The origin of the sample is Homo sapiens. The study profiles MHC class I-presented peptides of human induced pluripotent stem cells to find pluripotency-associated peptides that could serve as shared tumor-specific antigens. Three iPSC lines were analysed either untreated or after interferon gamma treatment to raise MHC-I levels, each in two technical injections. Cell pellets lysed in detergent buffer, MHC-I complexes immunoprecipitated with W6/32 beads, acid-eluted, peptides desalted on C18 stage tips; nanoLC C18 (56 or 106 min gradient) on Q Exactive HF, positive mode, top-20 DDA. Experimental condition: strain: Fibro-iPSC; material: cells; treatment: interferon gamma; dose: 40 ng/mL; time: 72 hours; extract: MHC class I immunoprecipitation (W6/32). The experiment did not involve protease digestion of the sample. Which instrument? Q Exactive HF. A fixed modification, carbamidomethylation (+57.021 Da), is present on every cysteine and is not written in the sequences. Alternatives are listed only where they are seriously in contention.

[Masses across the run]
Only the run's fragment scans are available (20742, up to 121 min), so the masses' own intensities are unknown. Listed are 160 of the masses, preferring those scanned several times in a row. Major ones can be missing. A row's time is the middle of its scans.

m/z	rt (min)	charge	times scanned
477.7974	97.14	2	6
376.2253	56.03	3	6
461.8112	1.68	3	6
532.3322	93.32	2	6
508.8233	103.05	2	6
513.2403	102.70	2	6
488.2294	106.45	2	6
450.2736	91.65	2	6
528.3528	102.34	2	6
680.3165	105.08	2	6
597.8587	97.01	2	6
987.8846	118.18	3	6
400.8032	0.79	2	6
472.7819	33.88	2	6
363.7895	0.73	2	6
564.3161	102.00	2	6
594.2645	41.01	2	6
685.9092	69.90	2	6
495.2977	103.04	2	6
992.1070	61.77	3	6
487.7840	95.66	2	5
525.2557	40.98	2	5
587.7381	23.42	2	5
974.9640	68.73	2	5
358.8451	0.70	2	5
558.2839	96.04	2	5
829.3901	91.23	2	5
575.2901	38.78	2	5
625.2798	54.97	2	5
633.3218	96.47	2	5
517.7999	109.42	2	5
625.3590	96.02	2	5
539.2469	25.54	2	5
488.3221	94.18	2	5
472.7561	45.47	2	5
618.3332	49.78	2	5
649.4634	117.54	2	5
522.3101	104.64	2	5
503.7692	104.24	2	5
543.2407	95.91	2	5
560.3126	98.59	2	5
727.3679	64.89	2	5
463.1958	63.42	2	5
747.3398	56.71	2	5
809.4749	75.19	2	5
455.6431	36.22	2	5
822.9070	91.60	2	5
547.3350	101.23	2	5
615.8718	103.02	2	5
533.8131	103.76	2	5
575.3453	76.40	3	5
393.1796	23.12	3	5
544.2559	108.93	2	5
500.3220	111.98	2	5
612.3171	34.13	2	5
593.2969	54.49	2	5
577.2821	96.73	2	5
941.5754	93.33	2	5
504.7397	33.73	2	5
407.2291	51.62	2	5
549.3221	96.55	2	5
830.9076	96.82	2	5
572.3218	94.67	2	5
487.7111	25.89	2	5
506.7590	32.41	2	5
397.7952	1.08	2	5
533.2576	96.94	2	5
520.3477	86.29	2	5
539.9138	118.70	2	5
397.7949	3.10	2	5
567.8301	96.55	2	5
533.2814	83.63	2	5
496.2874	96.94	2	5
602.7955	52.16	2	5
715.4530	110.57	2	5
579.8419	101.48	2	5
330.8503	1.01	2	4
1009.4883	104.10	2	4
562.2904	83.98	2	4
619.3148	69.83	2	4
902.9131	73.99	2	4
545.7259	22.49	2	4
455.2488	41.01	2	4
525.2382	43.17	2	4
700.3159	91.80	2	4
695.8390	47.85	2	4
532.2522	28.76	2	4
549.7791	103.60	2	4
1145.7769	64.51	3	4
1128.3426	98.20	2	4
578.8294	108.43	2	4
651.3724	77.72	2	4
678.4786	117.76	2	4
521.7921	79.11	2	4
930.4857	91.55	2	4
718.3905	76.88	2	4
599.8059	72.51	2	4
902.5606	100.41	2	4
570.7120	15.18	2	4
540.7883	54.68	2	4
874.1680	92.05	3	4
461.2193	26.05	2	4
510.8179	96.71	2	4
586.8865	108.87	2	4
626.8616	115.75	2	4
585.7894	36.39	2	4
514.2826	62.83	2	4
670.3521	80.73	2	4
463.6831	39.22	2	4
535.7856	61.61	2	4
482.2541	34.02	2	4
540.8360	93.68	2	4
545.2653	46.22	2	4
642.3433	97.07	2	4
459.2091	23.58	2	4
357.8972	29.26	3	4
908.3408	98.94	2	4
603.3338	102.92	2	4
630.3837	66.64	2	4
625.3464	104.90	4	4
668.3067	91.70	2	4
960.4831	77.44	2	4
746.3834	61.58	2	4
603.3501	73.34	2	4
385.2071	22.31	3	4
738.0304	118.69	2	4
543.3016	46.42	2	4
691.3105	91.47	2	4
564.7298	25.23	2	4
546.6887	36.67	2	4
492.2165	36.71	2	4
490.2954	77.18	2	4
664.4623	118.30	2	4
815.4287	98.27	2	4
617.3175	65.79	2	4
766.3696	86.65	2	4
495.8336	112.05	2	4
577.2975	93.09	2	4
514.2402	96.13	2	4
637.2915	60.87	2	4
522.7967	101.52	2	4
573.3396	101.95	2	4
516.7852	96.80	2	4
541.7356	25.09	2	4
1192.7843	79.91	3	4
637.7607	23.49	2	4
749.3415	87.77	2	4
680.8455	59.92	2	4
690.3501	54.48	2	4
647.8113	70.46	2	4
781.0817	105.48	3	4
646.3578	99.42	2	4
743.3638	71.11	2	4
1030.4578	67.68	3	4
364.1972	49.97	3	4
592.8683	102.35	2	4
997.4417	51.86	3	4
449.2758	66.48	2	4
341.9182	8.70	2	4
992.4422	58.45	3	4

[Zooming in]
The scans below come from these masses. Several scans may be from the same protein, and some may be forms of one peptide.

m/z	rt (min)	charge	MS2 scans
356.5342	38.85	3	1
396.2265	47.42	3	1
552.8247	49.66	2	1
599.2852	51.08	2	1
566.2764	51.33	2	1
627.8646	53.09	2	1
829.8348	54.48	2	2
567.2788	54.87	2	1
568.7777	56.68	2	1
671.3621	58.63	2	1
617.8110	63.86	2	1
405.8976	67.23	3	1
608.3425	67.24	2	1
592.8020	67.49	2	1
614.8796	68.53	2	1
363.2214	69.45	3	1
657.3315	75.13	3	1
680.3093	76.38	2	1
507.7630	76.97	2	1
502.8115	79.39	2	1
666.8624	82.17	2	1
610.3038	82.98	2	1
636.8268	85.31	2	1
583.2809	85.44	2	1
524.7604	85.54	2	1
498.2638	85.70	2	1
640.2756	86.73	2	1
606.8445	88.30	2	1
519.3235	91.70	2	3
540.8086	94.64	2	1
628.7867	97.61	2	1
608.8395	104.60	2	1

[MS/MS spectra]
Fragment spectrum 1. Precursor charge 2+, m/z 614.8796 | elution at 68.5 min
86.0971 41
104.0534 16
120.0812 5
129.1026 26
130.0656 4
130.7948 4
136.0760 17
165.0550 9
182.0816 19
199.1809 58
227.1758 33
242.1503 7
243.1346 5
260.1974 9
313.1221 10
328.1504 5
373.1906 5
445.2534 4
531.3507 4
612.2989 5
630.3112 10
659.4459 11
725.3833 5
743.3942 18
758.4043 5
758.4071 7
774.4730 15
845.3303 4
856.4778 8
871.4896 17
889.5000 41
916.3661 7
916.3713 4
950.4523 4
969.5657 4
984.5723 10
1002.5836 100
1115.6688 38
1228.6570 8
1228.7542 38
Fragment matches: 260.1974 (y2); 531.3507 (y5); 659.4459 (y6); 774.4730 (y7); 889.5000 (y8); 445.2534 (y8^2); 1002.5836 (y9); 1115.6688 (y10); 227.1758 (b2); 856.4778 (b8); 969.5657 (b9); 871.4896 (y8-H2O); 984.5723 (y9-H2O); 199.1809 (a2); 1228.7542 (precursor); 86.0971 (imm(L/I))
First choice: LLIDDKGTIKL
Confidence: almost certain
Protein: Cyclin-dependent kinase 1 (CDK1, P06493)

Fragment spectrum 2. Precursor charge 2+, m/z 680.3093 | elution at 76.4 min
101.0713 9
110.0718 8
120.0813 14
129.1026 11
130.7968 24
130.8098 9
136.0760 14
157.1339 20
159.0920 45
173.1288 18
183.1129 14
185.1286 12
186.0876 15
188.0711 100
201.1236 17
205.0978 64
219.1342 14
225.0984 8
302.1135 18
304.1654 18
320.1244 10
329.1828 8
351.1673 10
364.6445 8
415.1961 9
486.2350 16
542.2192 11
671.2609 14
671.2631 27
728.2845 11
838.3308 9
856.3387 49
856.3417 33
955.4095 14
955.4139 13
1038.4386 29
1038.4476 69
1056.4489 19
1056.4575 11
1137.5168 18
Fragment matches: 205.0978 (y1); 304.1654 (y2); 225.0984 (b2); 542.2192 (b4); 671.2609 (b5); 728.2845 (b6); 364.6445 (b6^2); 856.3417 (b7); 955.4095 (b8); 1056.4575 (b9); 838.3308 (b7-H2O); 1038.4476 (b9-H2O); 1137.5168 (b10-H2O); 173.1288 (internal-VT-CO); 183.1129 (internal-VT-H2O); 186.0876 (internal-GQ); 201.1236 (internal-VT); 329.1828 (internal-QVT); 101.0713 (imm(Q)); 110.0718 (imm(H)); 159.0920 (imm(W))
First choice: HSWMEGQVTVW
Confidence: almost certain
Protein: Zinc finger protein 395 (ZNF395, Q9H8N7)

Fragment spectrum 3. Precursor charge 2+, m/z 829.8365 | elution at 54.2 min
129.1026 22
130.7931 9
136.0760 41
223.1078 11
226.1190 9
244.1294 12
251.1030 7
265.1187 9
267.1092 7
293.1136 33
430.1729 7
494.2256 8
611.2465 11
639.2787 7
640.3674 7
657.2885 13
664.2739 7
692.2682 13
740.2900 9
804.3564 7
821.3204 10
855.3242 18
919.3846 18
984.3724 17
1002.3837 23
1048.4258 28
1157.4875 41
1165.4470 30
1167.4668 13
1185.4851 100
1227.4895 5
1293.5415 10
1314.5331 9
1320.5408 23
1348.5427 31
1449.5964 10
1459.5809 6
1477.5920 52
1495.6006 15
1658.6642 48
Fragment matches: 611.2465 (y4); 740.2900 (y5); 855.3242 (y6); 1002.3837 (y7); 1165.4470 (y8); 1293.5415 (y9); 1495.6006 (y11); 251.1030 (b2); 494.2256 (b4); 657.2885 (b5); 804.3564 (b6); 919.3846 (b7); 1048.4258 (b8); 1185.4851 (b9); 1348.5427 (b10); 1477.5920 (b11); 293.1136 (y2-H2O); 984.3724 (y7-H2O); 639.2787 (b5-H2O); 1167.4668 (b9-H2O); 1459.5809 (b11-H2O); 223.1078 (a2); 1157.4875 (a9); 1449.5964 (a11); 821.3204 (precursor-NH3^2); 1658.6642 (precursor); 244.1294 (internal-DK); 267.1092 (internal-EH); 430.1729 (internal-EHY); 136.0760 (imm(Y))
First choice: YSDKYFDEHYEY
Confidence: almost certain
Protein: Cyclin-dependent kinases regulatory subunit 2 (CKS2, P33552)

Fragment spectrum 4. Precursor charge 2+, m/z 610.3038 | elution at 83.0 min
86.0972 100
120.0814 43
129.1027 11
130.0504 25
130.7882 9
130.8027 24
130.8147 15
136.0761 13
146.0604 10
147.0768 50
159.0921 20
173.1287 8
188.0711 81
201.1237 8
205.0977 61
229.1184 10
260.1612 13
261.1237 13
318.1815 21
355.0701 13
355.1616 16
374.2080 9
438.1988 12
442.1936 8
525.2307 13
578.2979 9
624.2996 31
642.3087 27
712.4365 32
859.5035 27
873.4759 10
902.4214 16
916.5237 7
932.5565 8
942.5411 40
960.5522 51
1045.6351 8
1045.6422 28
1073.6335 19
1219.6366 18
Fragment matches: 205.0977 (y1); 318.1815 (y2); 578.2979 (y4); 442.1936 (b4); 642.3087 (b6); 902.4214 (b8); 525.2307 (b5-H2O); 624.2996 (b6-H2O); 355.1616 (internal-PEQ); 374.2080 (internal-PYL); 86.0972 (imm(L/I)); 136.0761 (imm(Y)); 159.0921 (imm(W))
First choice: SPEQTVPYLW
Confidence: highly likely
Protein: Cytoplasmic dynein 1 heavy chain 1 (DYNC1H1, Q14204)

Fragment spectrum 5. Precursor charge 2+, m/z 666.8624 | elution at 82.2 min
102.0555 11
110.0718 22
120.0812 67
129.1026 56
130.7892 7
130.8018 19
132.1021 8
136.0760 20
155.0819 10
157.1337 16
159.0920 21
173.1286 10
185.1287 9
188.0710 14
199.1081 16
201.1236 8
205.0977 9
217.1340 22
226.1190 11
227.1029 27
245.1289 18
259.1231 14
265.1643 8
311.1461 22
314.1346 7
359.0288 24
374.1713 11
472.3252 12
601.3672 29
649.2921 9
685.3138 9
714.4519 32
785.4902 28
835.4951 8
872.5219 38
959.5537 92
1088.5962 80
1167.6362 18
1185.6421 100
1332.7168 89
Fragment matches: 132.1021 (y1); 472.3252 (y4); 601.3672 (y5); 714.4519 (y6); 785.4902 (y7); 872.5219 (y8); 959.5537 (y9); 1088.5962 (y10); 1185.6421 (y11); 245.1289 (b2); 374.1713 (b3); 1167.6362 (y11-H2O); 217.1340 (a2); 1332.7168 (precursor); 157.1337 (internal-AI-CO); 185.1287 (internal-AI); 199.1081 (internal-PE-CO); 227.1029 (internal-PE); 314.1346 (internal-PES); 102.0555 (imm(E)); 120.0812 (imm(F))
First choice: FPESSAIEALRL
Confidence: almost certain
Protein: Protein SON (SON, P18583)

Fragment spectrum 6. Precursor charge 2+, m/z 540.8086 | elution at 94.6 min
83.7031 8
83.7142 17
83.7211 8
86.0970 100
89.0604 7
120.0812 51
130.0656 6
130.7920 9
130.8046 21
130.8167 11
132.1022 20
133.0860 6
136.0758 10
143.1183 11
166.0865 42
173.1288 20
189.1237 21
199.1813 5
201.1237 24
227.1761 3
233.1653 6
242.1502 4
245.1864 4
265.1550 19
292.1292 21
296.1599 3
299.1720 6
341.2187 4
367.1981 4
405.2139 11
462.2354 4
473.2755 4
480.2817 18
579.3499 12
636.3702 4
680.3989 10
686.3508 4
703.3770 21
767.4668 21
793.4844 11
Fragment matches: 166.0865 (y1); 265.1550 (y2); 292.1292 (b2); 405.2139 (b3); 703.3770 (b6); 686.3508 (b6-NH3); 199.1813 (internal-IL-CO); 227.1761 (internal-IL); 242.1502 (internal-QI); 299.1720 (internal-LQG); 86.0970 (imm(L/I)); 120.0812 (imm(F)); 136.0758 (imm(Y))
First choice: YQILQGIVF
Confidence: almost certain
Protein: Cyclin-dependent kinase 1 (CDK1, P06493)

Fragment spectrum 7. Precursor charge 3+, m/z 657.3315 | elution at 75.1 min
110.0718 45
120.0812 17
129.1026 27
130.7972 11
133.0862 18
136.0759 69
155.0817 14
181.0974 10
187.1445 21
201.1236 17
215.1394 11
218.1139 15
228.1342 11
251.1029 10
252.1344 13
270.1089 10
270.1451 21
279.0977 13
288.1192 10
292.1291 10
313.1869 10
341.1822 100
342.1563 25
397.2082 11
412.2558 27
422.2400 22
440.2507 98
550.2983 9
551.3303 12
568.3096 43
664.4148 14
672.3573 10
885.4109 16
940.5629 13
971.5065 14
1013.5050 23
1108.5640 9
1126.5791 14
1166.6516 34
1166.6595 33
Fragment matches: 551.3303 (y4); 664.4148 (y5); 940.5629 (y7); 1166.6595 (y9); 279.0977 (b2); 129.1026 (y1-H2O); 251.1029 (a2); 120.0812 (imm(F)); 136.0759 (imm(Y))
First choice: YDYQAYPEYLITFRK
Confidence: highly likely
Protein: Protein mono-ADP-ribosyltransferase PARP14 (PARP14, Q460N5)
Probable co-eluting peptide: DALKDSDLLHW, 2+, precursor 656.83. Ions: 342.1563 (y2); 885.4109 (y7); 971.5065 (b9); 1013.5050 (y8); 1108.5640 (b10)

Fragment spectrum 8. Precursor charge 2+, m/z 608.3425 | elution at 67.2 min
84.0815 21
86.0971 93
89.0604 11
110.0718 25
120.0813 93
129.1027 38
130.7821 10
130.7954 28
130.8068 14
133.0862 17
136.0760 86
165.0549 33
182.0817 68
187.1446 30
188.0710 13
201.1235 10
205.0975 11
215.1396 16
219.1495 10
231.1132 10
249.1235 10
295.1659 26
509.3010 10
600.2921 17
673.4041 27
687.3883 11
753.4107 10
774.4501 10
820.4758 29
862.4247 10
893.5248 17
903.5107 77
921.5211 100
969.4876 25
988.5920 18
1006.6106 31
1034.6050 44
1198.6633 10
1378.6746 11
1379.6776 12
Fragment matches: 182.0817 (y1); 295.1659 (y2); 673.4041 (b6); 820.4758 (b7); 921.5211 (b8); 1034.6050 (b9); 903.5107 (b8-H2O); 893.5248 (a8); 1006.6106 (a9); 187.1446 (internal-TI-CO); 215.1396 (internal-TI); 231.1132 (internal-FT-H2O); 249.1235 (internal-FT); 84.0815 (imm(K-NH3)); 86.0971 (imm(L/I)); 120.0813 (imm(F)); 136.0760 (imm(Y))
First choice: KKYGPVFTIY
Confidence: highly likely
Protein: Cytochrome P450 2S1 (CYP2S1, Q96SQ9)

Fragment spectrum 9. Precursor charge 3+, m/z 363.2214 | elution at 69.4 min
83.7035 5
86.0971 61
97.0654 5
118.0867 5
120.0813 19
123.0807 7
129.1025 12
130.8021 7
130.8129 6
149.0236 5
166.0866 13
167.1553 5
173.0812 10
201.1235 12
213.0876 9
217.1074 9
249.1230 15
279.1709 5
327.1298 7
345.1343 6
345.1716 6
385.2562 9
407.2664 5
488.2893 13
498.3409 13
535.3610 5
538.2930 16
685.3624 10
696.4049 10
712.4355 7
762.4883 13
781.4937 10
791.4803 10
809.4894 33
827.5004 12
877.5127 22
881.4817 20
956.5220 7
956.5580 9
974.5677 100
Fragment matches: 166.0866 (y1); 279.1709 (y2); 407.2664 (y3); 535.3610 (y4); 762.4883 (y6); 877.5127 (y7); 974.5677 (y8); 809.4894 (b7); 956.5580 (y8-H2O); 791.4803 (b7-H2O); 781.4937 (a7); 213.0876 (internal-PD); 327.1298 (internal-PDN); 696.4049 (internal-PDNLKK); 86.0971 (imm(L/I)); 120.0813 (imm(F))
First choice: LPDNLKKLF
Confidence: almost certain
Protein: Cytoplasmic dynein 1 heavy chain 1 (DYNC1H1, Q14204)

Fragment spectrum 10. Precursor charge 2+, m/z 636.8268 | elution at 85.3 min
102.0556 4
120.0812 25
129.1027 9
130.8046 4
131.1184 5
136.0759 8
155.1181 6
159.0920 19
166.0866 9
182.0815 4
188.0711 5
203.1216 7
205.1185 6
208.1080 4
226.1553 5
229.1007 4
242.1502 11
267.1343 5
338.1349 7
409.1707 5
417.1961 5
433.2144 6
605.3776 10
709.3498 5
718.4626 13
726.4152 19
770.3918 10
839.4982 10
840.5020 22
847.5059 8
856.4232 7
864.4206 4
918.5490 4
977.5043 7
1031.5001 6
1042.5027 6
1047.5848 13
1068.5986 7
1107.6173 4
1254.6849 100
Fragment matches: 166.0866 (y1); 267.1343 (y2); 770.3918 (y6); 1031.5001 (y8); 242.1502 (b2); 120.0812 (imm(F))
First choice: LQFNPKFMTF
Confidence: highly likely
Protein: WD repeat-containing protein 82 (WDR82, Q6UXN9)

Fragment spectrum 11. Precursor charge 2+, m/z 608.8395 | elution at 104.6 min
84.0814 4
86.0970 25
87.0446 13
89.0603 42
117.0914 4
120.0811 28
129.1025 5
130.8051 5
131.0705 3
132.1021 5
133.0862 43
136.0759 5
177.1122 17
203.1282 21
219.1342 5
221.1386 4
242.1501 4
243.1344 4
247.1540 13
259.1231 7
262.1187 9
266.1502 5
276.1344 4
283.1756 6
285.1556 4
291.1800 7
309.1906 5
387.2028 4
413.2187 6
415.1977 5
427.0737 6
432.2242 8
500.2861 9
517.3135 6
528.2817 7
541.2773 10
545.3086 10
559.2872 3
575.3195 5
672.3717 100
Fragment matches: 132.1021 (y1); 575.3195 (y5); 672.3717 (y6); 432.2242 (b4); 545.3086 (b5); 242.1501 (y2-H2O); 243.1344 (y2-NH3); 415.1977 (b4-NH3); 528.2817 (b5-NH3); 517.3135 (a5); 262.1187 (internal-FN); 266.1502 (internal-PPA); 276.1344 (internal-FQ); 413.2187 (internal-PPAF); 541.2773 (internal-PPAFQ); 86.0970 (imm(L/I)); 120.0811 (imm(F))
First choice: GLFNIPPAFQL
Confidence: highly likely
Protein: Cytochrome P450 2S1 (CYP2S1, Q96SQ9)

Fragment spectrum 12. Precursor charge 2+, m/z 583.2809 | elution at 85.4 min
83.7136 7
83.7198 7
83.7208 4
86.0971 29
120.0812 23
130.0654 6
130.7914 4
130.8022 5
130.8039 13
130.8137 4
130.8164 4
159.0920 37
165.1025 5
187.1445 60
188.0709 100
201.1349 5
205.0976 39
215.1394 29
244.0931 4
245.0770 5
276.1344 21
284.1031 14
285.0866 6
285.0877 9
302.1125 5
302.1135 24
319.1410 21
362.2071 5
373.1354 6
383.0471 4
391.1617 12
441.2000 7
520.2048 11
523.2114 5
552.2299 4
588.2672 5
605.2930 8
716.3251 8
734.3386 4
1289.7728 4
Fragment matches: 205.0976 (y1); 319.1410 (y2); 215.1394 (b2); 362.2071 (b3); 605.2930 (b5); 734.3386 (b6); 302.1135 (y2-NH3); 588.2672 (b5-NH3); 716.3251 (b6-H2O); 187.1445 (a2); 244.0931 (internal-QD); 245.0770 (internal-DE); 276.1344 (internal-FQ); 373.1354 (internal-QDE); 391.1617 (internal-FQD); 520.2048 (internal-FQDE); 86.0971 (imm(L/I)); 120.0812 (imm(F)); 159.0920 (imm(W))
First choice: TLFQDEINW
Confidence: almost certain
Protein: Ubiquitin carboxyl-terminal hydrolase 11 (USP11, P51784)

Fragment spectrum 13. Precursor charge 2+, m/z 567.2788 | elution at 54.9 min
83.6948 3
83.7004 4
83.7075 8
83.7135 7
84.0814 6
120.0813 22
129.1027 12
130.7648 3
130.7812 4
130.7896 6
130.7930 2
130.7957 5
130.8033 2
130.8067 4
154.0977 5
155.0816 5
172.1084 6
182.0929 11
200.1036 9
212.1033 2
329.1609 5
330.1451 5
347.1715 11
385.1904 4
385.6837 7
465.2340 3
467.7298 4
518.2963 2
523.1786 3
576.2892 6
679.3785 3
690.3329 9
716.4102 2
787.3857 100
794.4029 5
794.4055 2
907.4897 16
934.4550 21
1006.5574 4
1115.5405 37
Fragment matches: 576.2892 (y4); 690.3329 (y5); 787.3857 (y6); 934.4550 (y7); 467.7298 (y7^2); 200.1036 (b2); 347.1715 (b3); 465.2340 (b8^2); 385.1904 (y6-H2O^2); 385.6837 (y6-NH3^2); 182.0929 (b2-H2O); 329.1609 (b3-H2O); 330.1451 (b3-NH3); 172.1084 (a2); 212.1033 (internal-PN); 120.0813 (imm(F))
First choice: QAFPNTNRW
Confidence: almost certain
Protein: Elongation factor 1-gamma (EEF1G, P26641)

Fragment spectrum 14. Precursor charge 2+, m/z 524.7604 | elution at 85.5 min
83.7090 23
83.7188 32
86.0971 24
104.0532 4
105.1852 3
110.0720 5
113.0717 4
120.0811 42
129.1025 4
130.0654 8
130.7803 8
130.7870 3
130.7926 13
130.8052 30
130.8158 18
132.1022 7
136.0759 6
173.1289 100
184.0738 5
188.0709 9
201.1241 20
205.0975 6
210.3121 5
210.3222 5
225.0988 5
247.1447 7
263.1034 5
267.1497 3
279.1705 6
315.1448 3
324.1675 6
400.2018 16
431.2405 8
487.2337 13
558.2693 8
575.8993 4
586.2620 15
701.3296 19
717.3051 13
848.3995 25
Fragment matches: 132.1022 (y1); 400.2018 (y3); 487.2337 (y4); 701.3296 (y6); 848.3995 (y7); 201.1241 (b2); 173.1289 (a2); 225.0988 (internal-SH); 263.1034 (internal-FD); 324.1675 (internal-VSH); 86.0971 (imm(L/I)); 104.0532 (imm(M)); 110.0720 (imm(H)); 120.0811 (imm(F))
First choice: SLFDVSHML
Confidence: almost certain
Protein: Aminomethyltransferase, mitochondrial (AMT, P48728)

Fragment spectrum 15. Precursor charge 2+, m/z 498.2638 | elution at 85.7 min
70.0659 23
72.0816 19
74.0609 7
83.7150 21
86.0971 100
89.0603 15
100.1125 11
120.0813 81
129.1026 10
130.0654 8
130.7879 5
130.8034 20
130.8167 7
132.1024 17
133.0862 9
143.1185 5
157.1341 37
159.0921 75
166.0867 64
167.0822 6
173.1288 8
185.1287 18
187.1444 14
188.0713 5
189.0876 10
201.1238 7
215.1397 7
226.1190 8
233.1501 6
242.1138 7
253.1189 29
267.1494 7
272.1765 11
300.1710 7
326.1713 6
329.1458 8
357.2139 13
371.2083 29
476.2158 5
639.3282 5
Fragment matches: 166.0867 (y1); 253.1189 (y2); 185.1287 (b2); 371.2083 (b3); 157.1341 (a2); 189.0876 (internal-TS); 272.1765 (internal-LW-CO); 300.1710 (internal-LW); 74.0609 (imm(T)); 86.0971 (imm(L/I)); 120.0813 (imm(F)); 159.0921 (imm(W))
First choice: ALWIGTTSF
Confidence: almost certain
Protein: Mitochondrial import receptor subunit TOM22 homolog (TOMM22, Q9NS69)

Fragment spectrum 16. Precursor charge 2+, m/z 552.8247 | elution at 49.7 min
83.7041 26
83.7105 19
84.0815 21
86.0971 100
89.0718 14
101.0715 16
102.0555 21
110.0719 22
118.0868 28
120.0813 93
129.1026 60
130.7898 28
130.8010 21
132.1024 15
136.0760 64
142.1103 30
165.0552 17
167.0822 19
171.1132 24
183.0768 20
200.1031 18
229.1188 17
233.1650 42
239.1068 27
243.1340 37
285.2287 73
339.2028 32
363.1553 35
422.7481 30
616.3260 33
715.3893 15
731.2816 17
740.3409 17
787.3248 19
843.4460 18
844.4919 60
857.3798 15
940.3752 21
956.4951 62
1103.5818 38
Fragment matches: 132.1024 (y1); 844.4919 (b7); 422.7481 (b7^2); 243.1340 (y2-H2O); 233.1650 (a2); 84.0815 (imm(K-NH3)); 86.0971 (imm(L/I)); 102.0555 (imm(E)); 120.0813 (imm(F))
First choice: FIAEKVREI
Confidence: more likely than not
Protein: RNA-binding protein Nova-2 (NOVA2, Q9UNW9), if the peptide is right

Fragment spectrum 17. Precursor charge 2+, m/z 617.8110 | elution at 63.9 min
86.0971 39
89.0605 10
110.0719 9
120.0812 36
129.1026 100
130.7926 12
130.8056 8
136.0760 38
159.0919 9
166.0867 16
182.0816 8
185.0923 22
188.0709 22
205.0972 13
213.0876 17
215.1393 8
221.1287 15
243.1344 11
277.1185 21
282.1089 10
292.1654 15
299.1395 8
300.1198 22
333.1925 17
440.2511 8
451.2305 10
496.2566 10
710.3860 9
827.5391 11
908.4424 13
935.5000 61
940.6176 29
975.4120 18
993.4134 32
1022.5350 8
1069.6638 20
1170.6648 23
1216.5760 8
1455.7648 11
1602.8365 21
Fragment matches: 205.0972 (y1); 333.1925 (y2); 496.2566 (y3); 710.3860 (y5); 935.5000 (y7); 1022.5350 (y8); 213.0876 (b2); 300.1198 (b3); 282.1089 (b3-H2O); 185.0923 (a2); 440.2511 (internal-PQTI); 86.0971 (imm(L/I)); 136.0760 (imm(Y)); 159.0919 (imm(W))
First choice: DPSPQTIYKW
Confidence: almost certain
Protein: Eukaryotic translation initiation factor 4 gamma 2 (EIF4G2, P78344)

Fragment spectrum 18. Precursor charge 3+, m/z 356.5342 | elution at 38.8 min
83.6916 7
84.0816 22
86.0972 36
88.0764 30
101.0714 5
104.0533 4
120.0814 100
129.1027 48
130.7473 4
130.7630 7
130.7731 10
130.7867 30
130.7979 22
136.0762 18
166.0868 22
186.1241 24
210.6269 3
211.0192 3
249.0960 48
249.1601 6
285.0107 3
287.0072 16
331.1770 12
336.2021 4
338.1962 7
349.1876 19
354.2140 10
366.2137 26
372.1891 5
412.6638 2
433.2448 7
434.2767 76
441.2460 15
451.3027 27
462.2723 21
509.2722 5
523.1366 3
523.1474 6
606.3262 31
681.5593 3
Fragment matches: 166.0868 (y1); 509.2722 (y4); 606.3262 (y5); 186.1241 (b2); 349.1876 (b3); 462.2723 (b4); 331.1770 (b3-H2O); 434.2767 (a4); 354.2140 (internal-PKQ); 441.2460 (internal-PKQS); 84.0816 (imm(K-NH3)); 86.0972 (imm(L/I)); 101.0714 (imm(Q)); 120.0814 (imm(F)); 136.0762 (imm(Y))
First choice: GKYIPKQSF
Confidence: almost certain
Protein: ER membrane protein complex subunit 3 (EMC3, Q9P0I2)

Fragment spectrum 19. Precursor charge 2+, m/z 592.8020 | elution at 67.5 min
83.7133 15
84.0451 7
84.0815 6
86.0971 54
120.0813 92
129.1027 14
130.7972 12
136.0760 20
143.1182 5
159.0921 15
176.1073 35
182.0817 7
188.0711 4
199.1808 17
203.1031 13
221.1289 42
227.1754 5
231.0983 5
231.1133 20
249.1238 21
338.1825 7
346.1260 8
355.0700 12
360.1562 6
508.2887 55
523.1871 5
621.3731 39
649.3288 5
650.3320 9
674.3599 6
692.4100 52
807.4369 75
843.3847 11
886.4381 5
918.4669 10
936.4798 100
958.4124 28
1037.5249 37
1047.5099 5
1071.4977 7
Fragment matches: 182.0817 (y1); 338.1825 (y2); 508.2887 (y4); 621.3731 (y5); 692.4100 (y6); 807.4369 (y7); 936.4798 (y8); 1037.5249 (y9); 249.1238 (b2); 918.4669 (y8-H2O); 231.1133 (b2-H2O); 360.1562 (b3-H2O); 221.1289 (a2); 203.1031 (internal-TE-CO); 231.0983 (internal-TE); 346.1260 (internal-TED); 84.0451 (imm(E-H2O)); 86.0971 (imm(L/I)); 120.0813 (imm(F)); 136.0760 (imm(Y))
First choice: FTEDALGLRY
Confidence: almost certain
Protein: Soluble lamin-associated protein of 75 kDa (FAM169A, Q9Y6X4)

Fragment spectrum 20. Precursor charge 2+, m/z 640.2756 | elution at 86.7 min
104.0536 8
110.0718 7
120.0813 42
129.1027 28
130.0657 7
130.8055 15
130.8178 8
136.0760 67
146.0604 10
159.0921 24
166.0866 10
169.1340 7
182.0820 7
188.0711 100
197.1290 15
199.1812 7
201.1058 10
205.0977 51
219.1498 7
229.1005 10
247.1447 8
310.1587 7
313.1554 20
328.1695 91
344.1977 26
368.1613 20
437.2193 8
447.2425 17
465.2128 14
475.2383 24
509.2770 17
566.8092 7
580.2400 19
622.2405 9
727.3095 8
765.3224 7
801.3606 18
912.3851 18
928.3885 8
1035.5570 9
Fragment matches: 205.0977 (y1); 368.1613 (y2); 465.2128 (b4); 727.3095 (b6); 912.3851 (b8); 437.2193 (a4); 580.2400 (internal-PGYFD); 120.0813 (imm(F)); 136.0760 (imm(Y)); 159.0921 (imm(W))
First choice: FPGYFDGQYW
Confidence: highly likely
Protein: NEDD4 family-interacting protein 1 (NDFIP1, Q9BT67)

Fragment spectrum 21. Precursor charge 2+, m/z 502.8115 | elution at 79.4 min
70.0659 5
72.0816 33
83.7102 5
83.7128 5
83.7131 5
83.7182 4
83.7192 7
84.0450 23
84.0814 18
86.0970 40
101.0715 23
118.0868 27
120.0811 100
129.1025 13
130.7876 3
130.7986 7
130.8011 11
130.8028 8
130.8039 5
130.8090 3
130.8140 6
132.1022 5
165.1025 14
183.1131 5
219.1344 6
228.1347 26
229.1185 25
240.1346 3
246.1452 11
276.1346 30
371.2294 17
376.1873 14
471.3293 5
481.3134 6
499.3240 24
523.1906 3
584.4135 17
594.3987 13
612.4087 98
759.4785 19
Fragment matches: 118.0868 (y1); 246.1452 (y2); 499.3240 (b5); 612.4087 (b6); 759.4785 (b7); 228.1347 (y2-H2O); 229.1185 (y2-NH3); 376.1873 (y3-NH3); 481.3134 (b5-H2O); 594.3987 (b6-H2O); 471.3293 (a5); 584.4135 (a6); 276.1346 (internal-FQ); 371.2294 (internal-IGSI); 72.0816 (imm(V)); 84.0450 (imm(Q-NH3)); 84.0814 (imm(K-NH3)); 86.0970 (imm(L/I)); 101.0715 (imm(Q)); 120.0811 (imm(F))
First choice: KIGSIIFQV
Confidence: almost certain
Protein: Protein mono-ADP-ribosyltransferase PARP14 (PARP14, Q460N5)

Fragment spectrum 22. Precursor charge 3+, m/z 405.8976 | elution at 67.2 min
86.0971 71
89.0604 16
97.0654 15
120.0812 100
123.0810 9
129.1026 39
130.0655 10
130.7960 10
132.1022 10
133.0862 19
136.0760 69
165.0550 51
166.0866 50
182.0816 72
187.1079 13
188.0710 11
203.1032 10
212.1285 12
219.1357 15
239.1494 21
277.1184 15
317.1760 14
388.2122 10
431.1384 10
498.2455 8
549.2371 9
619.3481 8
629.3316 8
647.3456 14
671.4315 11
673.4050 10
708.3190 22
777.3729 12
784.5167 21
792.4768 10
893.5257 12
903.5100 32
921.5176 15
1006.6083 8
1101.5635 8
Same neutral mass as scan 8, in a different charge state and at about the same time. The peaks in common include that scan's b6, b8 and y1.
Fragment matches: 182.0816 (y1); 129.1026 (b2^2); 673.4050 (b6); 921.5176 (b8); 903.5100 (b8-H2O); 893.5257 (a8); 86.0971 (imm(L/I)); 120.0812 (imm(F)); 136.0760 (imm(Y))
First choice: KKYGPVFTIY
Confidence: highly likely
Protein: Cytochrome P450 2S1 (CYP2S1, Q96SQ9)

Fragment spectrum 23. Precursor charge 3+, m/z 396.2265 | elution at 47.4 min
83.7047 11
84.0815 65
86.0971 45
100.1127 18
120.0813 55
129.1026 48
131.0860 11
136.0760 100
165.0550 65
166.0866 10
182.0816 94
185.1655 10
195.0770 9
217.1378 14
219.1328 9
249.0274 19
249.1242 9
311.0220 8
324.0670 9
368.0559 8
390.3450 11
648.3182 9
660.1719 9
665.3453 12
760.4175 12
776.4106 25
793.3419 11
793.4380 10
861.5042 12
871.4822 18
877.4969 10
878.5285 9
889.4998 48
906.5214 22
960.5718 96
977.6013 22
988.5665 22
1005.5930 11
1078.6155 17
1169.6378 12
Fragment matches: 182.0816 (y1); 129.1026 (b2^2); 665.3453 (b5); 793.4380 (b6); 906.5214 (b7); 1005.5930 (b8); 648.3182 (b5-NH3); 776.4106 (b6-NH3); 889.4998 (b7-NH3); 988.5665 (b8-NH3); 878.5285 (a7); 977.6013 (a8); 84.0815 (imm(K-NH3)); 86.0971 (imm(L/I)); 136.0760 (imm(Y))
First choice: KKYNMKLVY
Confidence: almost certain
Protein: mRNA cap guanine-N(7) methyltransferase (RNMT, O43148)

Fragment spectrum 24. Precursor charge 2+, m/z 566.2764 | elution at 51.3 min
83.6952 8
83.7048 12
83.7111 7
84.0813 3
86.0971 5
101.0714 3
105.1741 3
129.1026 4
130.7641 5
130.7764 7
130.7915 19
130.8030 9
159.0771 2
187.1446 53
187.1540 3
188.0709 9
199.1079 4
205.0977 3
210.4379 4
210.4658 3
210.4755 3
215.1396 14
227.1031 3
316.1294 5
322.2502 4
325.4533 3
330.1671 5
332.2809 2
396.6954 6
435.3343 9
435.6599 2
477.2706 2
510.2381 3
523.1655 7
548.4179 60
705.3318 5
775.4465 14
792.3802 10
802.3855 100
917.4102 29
Fragment matches: 205.0977 (y1); 705.3318 (y5); 802.3855 (y6); 917.4102 (y7); 215.1396 (b2); 330.1671 (b3); 316.1294 (y2-H2O); 187.1446 (a2); 86.0971 (imm(L/I))
First choice: TLDPNTREW
Confidence: almost certain
Protein: Cytoplasmic dynein 1 heavy chain 1 (DYNC1H1, Q14204)

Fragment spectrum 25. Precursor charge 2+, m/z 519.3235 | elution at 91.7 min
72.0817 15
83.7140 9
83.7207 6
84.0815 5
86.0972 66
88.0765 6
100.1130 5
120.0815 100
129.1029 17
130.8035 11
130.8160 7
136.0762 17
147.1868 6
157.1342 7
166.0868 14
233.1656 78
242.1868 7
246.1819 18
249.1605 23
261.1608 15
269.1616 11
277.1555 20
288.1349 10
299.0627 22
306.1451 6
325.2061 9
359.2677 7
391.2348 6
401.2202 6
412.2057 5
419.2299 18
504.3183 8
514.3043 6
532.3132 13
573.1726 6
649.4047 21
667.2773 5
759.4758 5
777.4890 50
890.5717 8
Fragment matches: 246.1819 (y2); 359.2677 (y3); 777.4890 (y7); 890.5717 (y8); 261.1608 (b2); 419.2299 (b4); 759.4758 (y7-H2O); 401.2202 (b4-H2O); 233.1656 (a2); 391.2348 (a4); 242.1868 (internal-LK); 288.1349 (internal-GTF-H2O); 306.1451 (internal-GTF); 72.0817 (imm(V)); 84.0815 (imm(K-NH3)); 86.0972 (imm(L/I)); 120.0815 (imm(F))
First choice: FLGTFILKV
Confidence: almost certain
Protein: UDP-N-acetylglucosamine--dolichyl-phosphate N-acetylglucosaminephosphotransferase (DPAGT1, Q9H3H5)

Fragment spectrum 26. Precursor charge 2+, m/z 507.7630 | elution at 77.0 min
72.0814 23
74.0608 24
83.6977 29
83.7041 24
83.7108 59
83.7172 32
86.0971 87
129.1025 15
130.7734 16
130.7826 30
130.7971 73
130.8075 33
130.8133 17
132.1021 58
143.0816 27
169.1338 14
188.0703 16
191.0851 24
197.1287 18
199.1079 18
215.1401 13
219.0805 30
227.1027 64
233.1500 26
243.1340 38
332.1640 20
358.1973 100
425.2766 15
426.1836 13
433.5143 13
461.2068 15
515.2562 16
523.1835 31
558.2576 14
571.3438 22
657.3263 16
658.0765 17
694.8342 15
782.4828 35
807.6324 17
Fragment matches: 132.1021 (y1); 358.1973 (y3); 219.0805 (b2); 332.1640 (b3); 461.2068 (b4); 558.2576 (b5); 657.3263 (b6); 243.1340 (y2-H2O); 191.0851 (a2); 72.0814 (imm(V)); 86.0971 (imm(L/I))
First choice: SMLEPVPEL
Confidence: almost certain
Protein: Ubiquitin conjugation factor E4 B (UBE4B, O95155)

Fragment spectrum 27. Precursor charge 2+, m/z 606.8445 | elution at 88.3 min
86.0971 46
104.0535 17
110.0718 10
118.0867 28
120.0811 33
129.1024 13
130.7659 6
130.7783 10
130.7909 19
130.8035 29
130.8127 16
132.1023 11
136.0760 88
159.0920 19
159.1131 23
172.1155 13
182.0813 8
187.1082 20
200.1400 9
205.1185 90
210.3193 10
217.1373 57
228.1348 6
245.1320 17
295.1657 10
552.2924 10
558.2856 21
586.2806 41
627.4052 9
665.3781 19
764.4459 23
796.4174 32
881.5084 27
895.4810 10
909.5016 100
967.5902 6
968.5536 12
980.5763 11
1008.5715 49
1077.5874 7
Fragment matches: 118.0867 (y1); 205.1185 (y2); 627.4052 (y6); 968.5536 (y9); 245.1320 (b2); 586.2806 (b5); 796.4174 (b7); 909.5016 (b8); 1008.5715 (b9); 187.1082 (y2-H2O); 1077.5874 (b10-H2O); 217.1373 (a2); 558.2856 (a5); 881.5084 (a8); 980.5763 (a9); 86.0971 (imm(L/I)); 104.0535 (imm(M)); 110.0718 (imm(H)); 120.0811 (imm(F))
First choice: MLFGHPLLVSV
Confidence: almost certain
Protein: Ubiquitin carboxyl-terminal hydrolase 11 (USP11, P51784)

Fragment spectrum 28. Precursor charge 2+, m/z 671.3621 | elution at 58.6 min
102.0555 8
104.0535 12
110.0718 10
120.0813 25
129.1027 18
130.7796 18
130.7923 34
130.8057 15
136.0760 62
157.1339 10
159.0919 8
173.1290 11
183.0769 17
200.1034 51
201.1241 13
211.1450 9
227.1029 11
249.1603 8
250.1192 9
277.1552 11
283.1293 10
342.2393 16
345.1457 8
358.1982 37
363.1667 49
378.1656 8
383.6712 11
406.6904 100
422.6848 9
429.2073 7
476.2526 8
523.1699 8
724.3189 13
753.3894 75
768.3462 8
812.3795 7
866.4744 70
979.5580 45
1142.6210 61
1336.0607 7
Fragment matches: 283.1293 (y2); 753.3894 (y6); 866.4744 (y7); 979.5580 (y8); 1142.6210 (y9); 200.1034 (b2); 363.1667 (b3); 476.2526 (b4); 183.0769 (b2-NH3); 173.1290 (internal-IS-CO); 201.1241 (internal-IS); 249.1603 (internal-YL-CO); 277.1552 (internal-YL); 136.0760 (imm(Y))
First choice: AQYLISQRVTY
Confidence: almost certain
Protein: RNA-binding protein Nova-2 (NOVA2, Q9UNW9)

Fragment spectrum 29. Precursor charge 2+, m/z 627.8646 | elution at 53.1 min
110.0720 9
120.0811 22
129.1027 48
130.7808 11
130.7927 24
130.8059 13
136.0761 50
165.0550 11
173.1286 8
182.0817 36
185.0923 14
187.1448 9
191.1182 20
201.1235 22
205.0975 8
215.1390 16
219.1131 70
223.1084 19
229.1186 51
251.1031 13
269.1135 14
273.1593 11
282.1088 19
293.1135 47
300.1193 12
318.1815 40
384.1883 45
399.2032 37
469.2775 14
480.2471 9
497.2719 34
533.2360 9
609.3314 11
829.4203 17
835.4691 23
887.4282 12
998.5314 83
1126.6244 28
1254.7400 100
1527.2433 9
Fragment matches: 182.0817 (y1); 835.4691 (y7); 998.5314 (y8); 1126.6244 (y9); 136.0761 (imm(Y))
First choice: KKYGVDLIRY
Confidence: highly likely
Protein: WD repeat-containing protein 82 (WDR82, Q6UXN9)

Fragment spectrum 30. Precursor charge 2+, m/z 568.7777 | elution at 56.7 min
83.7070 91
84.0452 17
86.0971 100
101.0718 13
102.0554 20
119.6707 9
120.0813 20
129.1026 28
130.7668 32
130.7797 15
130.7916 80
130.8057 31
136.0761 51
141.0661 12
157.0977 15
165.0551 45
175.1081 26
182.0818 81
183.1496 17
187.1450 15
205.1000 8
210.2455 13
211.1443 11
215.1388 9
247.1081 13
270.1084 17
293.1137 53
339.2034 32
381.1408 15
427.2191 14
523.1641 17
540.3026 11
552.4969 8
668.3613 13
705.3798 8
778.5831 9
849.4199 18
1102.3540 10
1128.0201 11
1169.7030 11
Fragment matches: 182.0818 (y1); 215.1388 (b2); 427.2191 (b4); 540.3026 (b5); 668.3613 (b6); 293.1137 (y2-H2O); 187.1450 (a2); 339.2034 (internal-PIQ); 84.0452 (imm(E-H2O)); 86.0971 (imm(L/I)); 101.0718 (imm(Q)); 102.0554 (imm(E)); 136.0761 (imm(Y))
First choice: LTDPIQGTEY
Confidence: almost certain
Protein: Mucosa-associated lymphoid tissue lymphoma translocation protein 1 (MALT1, Q9UDY8)

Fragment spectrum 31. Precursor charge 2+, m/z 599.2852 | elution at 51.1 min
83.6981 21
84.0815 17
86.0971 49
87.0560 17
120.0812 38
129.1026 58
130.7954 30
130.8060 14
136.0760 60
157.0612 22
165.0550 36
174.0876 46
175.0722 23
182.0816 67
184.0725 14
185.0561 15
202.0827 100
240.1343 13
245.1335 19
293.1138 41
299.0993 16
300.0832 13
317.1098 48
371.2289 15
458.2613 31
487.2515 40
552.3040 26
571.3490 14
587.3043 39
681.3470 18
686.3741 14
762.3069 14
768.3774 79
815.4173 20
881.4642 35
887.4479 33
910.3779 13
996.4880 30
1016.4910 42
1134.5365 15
Fragment matches: 182.0816 (y1); 552.3040 (y4); 681.3470 (y5); 768.3774 (y6); 881.4642 (y7); 996.4880 (y8); 202.0827 (b2); 317.1098 (b3); 887.4479 (b8); 1016.4910 (b9); 293.1138 (y2-H2O); 184.0725 (b2-H2O); 185.0561 (b2-NH3); 299.0993 (b3-H2O); 300.0832 (b3-NH3); 87.0560 (a1); 174.0876 (a2); 371.2289 (internal-EKL); 458.2613 (internal-LSEK); 84.0815 (imm(K-NH3)); 86.0971 (imm(L/I)); 136.0760 (imm(Y))
First choice: NSDLSEKLEY
Confidence: almost certain
Protein: Centromere protein F (CENPF, P49454)

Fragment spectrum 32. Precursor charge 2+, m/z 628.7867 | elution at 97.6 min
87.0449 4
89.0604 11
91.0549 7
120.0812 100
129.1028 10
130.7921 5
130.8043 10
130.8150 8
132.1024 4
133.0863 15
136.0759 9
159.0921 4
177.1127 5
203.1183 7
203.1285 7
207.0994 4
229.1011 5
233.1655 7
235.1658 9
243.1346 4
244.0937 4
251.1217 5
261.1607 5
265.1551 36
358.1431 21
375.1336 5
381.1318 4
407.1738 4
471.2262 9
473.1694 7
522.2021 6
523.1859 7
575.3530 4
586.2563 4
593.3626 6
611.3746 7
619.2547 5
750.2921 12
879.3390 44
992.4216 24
Fragment matches: 265.1551 (y2); 407.1738 (b3); 522.2021 (b4); 619.2547 (b5); 750.2921 (b6); 879.3390 (b7); 992.4216 (b8); 251.1217 (a2); 229.1011 (internal-PM); 233.1655 (internal-IF-CO); 243.1346 (internal-EI); 244.0937 (internal-QD); 261.1607 (internal-IF); 358.1431 (internal-PME); 375.1336 (internal-MQD); 471.2262 (internal-PMEI); 473.1694 (internal-DPME); 120.0812 (imm(F))
First choice: FMQDPMEIFV
Confidence: almost certain
Protein: Spliceosome RNA helicase DDX39B (DDX39B, Q13838)

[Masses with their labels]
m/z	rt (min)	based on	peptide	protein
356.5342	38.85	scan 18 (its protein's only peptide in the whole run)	GKYIPKQSF	EMC3 (rests on one peptide)
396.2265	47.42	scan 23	KKYNMKLVY	RNMT
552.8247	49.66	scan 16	FIAEKVREI (uncertain)	NOVA2, if the peptide is right
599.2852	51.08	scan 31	NSDLSEKLEY	CENPF
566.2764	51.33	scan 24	TLDPNTREW	DYNC1H1
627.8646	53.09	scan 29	KKYGVDLIRY	WDR82
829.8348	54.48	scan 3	YSDKYFDEHYEY	CKS2
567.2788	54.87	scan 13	QAFPNTNRW	EEF1G
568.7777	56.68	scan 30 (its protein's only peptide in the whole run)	LTDPIQGTEY	MALT1 (rests on one peptide)
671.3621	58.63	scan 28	AQYLISQRVTY	NOVA2
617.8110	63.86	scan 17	DPSPQTIYKW	EIF4G2
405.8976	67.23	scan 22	KKYGPVFTIY	CYP2S1
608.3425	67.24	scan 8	KKYGPVFTIY	CYP2S1
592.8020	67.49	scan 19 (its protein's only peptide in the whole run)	FTEDALGLRY	FAM169A (rests on one peptide)
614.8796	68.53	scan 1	LLIDDKGTIKL	CDK1
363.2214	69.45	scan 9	LPDNLKKLF	DYNC1H1
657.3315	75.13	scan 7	YDYQAYPEYLITFRK	PARP14
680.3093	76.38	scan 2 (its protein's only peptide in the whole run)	HSWMEGQVTVW	ZNF395 (rests on one peptide)
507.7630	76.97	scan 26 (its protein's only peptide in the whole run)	SMLEPVPEL	UBE4B (rests on one peptide)
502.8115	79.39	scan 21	KIGSIIFQV	PARP14
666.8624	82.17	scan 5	FPESSAIEALRL	SON
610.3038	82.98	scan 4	SPEQTVPYLW	DYNC1H1
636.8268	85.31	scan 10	LQFNPKFMTF	WDR82
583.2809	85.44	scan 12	TLFQDEINW	USP11
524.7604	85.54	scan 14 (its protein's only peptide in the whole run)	SLFDVSHML	AMT (rests on one peptide)
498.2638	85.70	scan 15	ALWIGTTSF	TOMM22
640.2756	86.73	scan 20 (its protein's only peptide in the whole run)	FPGYFDGQYW	NDFIP1 (rests on one peptide)
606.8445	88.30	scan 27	MLFGHPLLVSV	USP11
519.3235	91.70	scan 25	FLGTFILKV	DPAGT1
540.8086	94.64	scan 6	YQILQGIVF	CDK1
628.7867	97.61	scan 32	FMQDPMEIFV	DDX39B
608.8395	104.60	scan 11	GLFNIPPAFQL	CYP2S1

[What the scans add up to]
- Scans 1 and 6: 2 peptides of Cyclin-dependent kinase 1 (CDK1, P06493). These scans cover residues 110-118 and 134-144 of its 297 residues.
- Scans 4, 9 and 24: 3 peptides of Cytoplasmic dynein 1 heavy chain 1 (DYNC1H1, Q14204). These scans cover residues 2028-2036, 2267-2275 and 3965-3974 of its 4646 residues.
- Scans 7 and 21: 2 peptides of Protein mono-ADP-ribosyltransferase PARP14 (PARP14, Q460N5). These scans cover residues 1223-1231 and 1787-1801 of its 1801 residues.
- Scans 8, 11 and 22: 2 peptides of Cytochrome P450 2S1 (CYP2S1, Q96SQ9). These scans cover residues 62-71 and 480-490 of its 504 residues.
- Scans 10 and 29: 2 peptides of WD repeat-containing protein 82 (WDR82, Q6UXN9). These scans cover residues 62-71 and 288-297 of its 313 residues.
- Scans 12 and 27: 2 peptides of Ubiquitin carboxyl-terminal hydrolase 11 (USP11, P51784). These scans cover residues 135-143 and 611-621 of its 963 residues.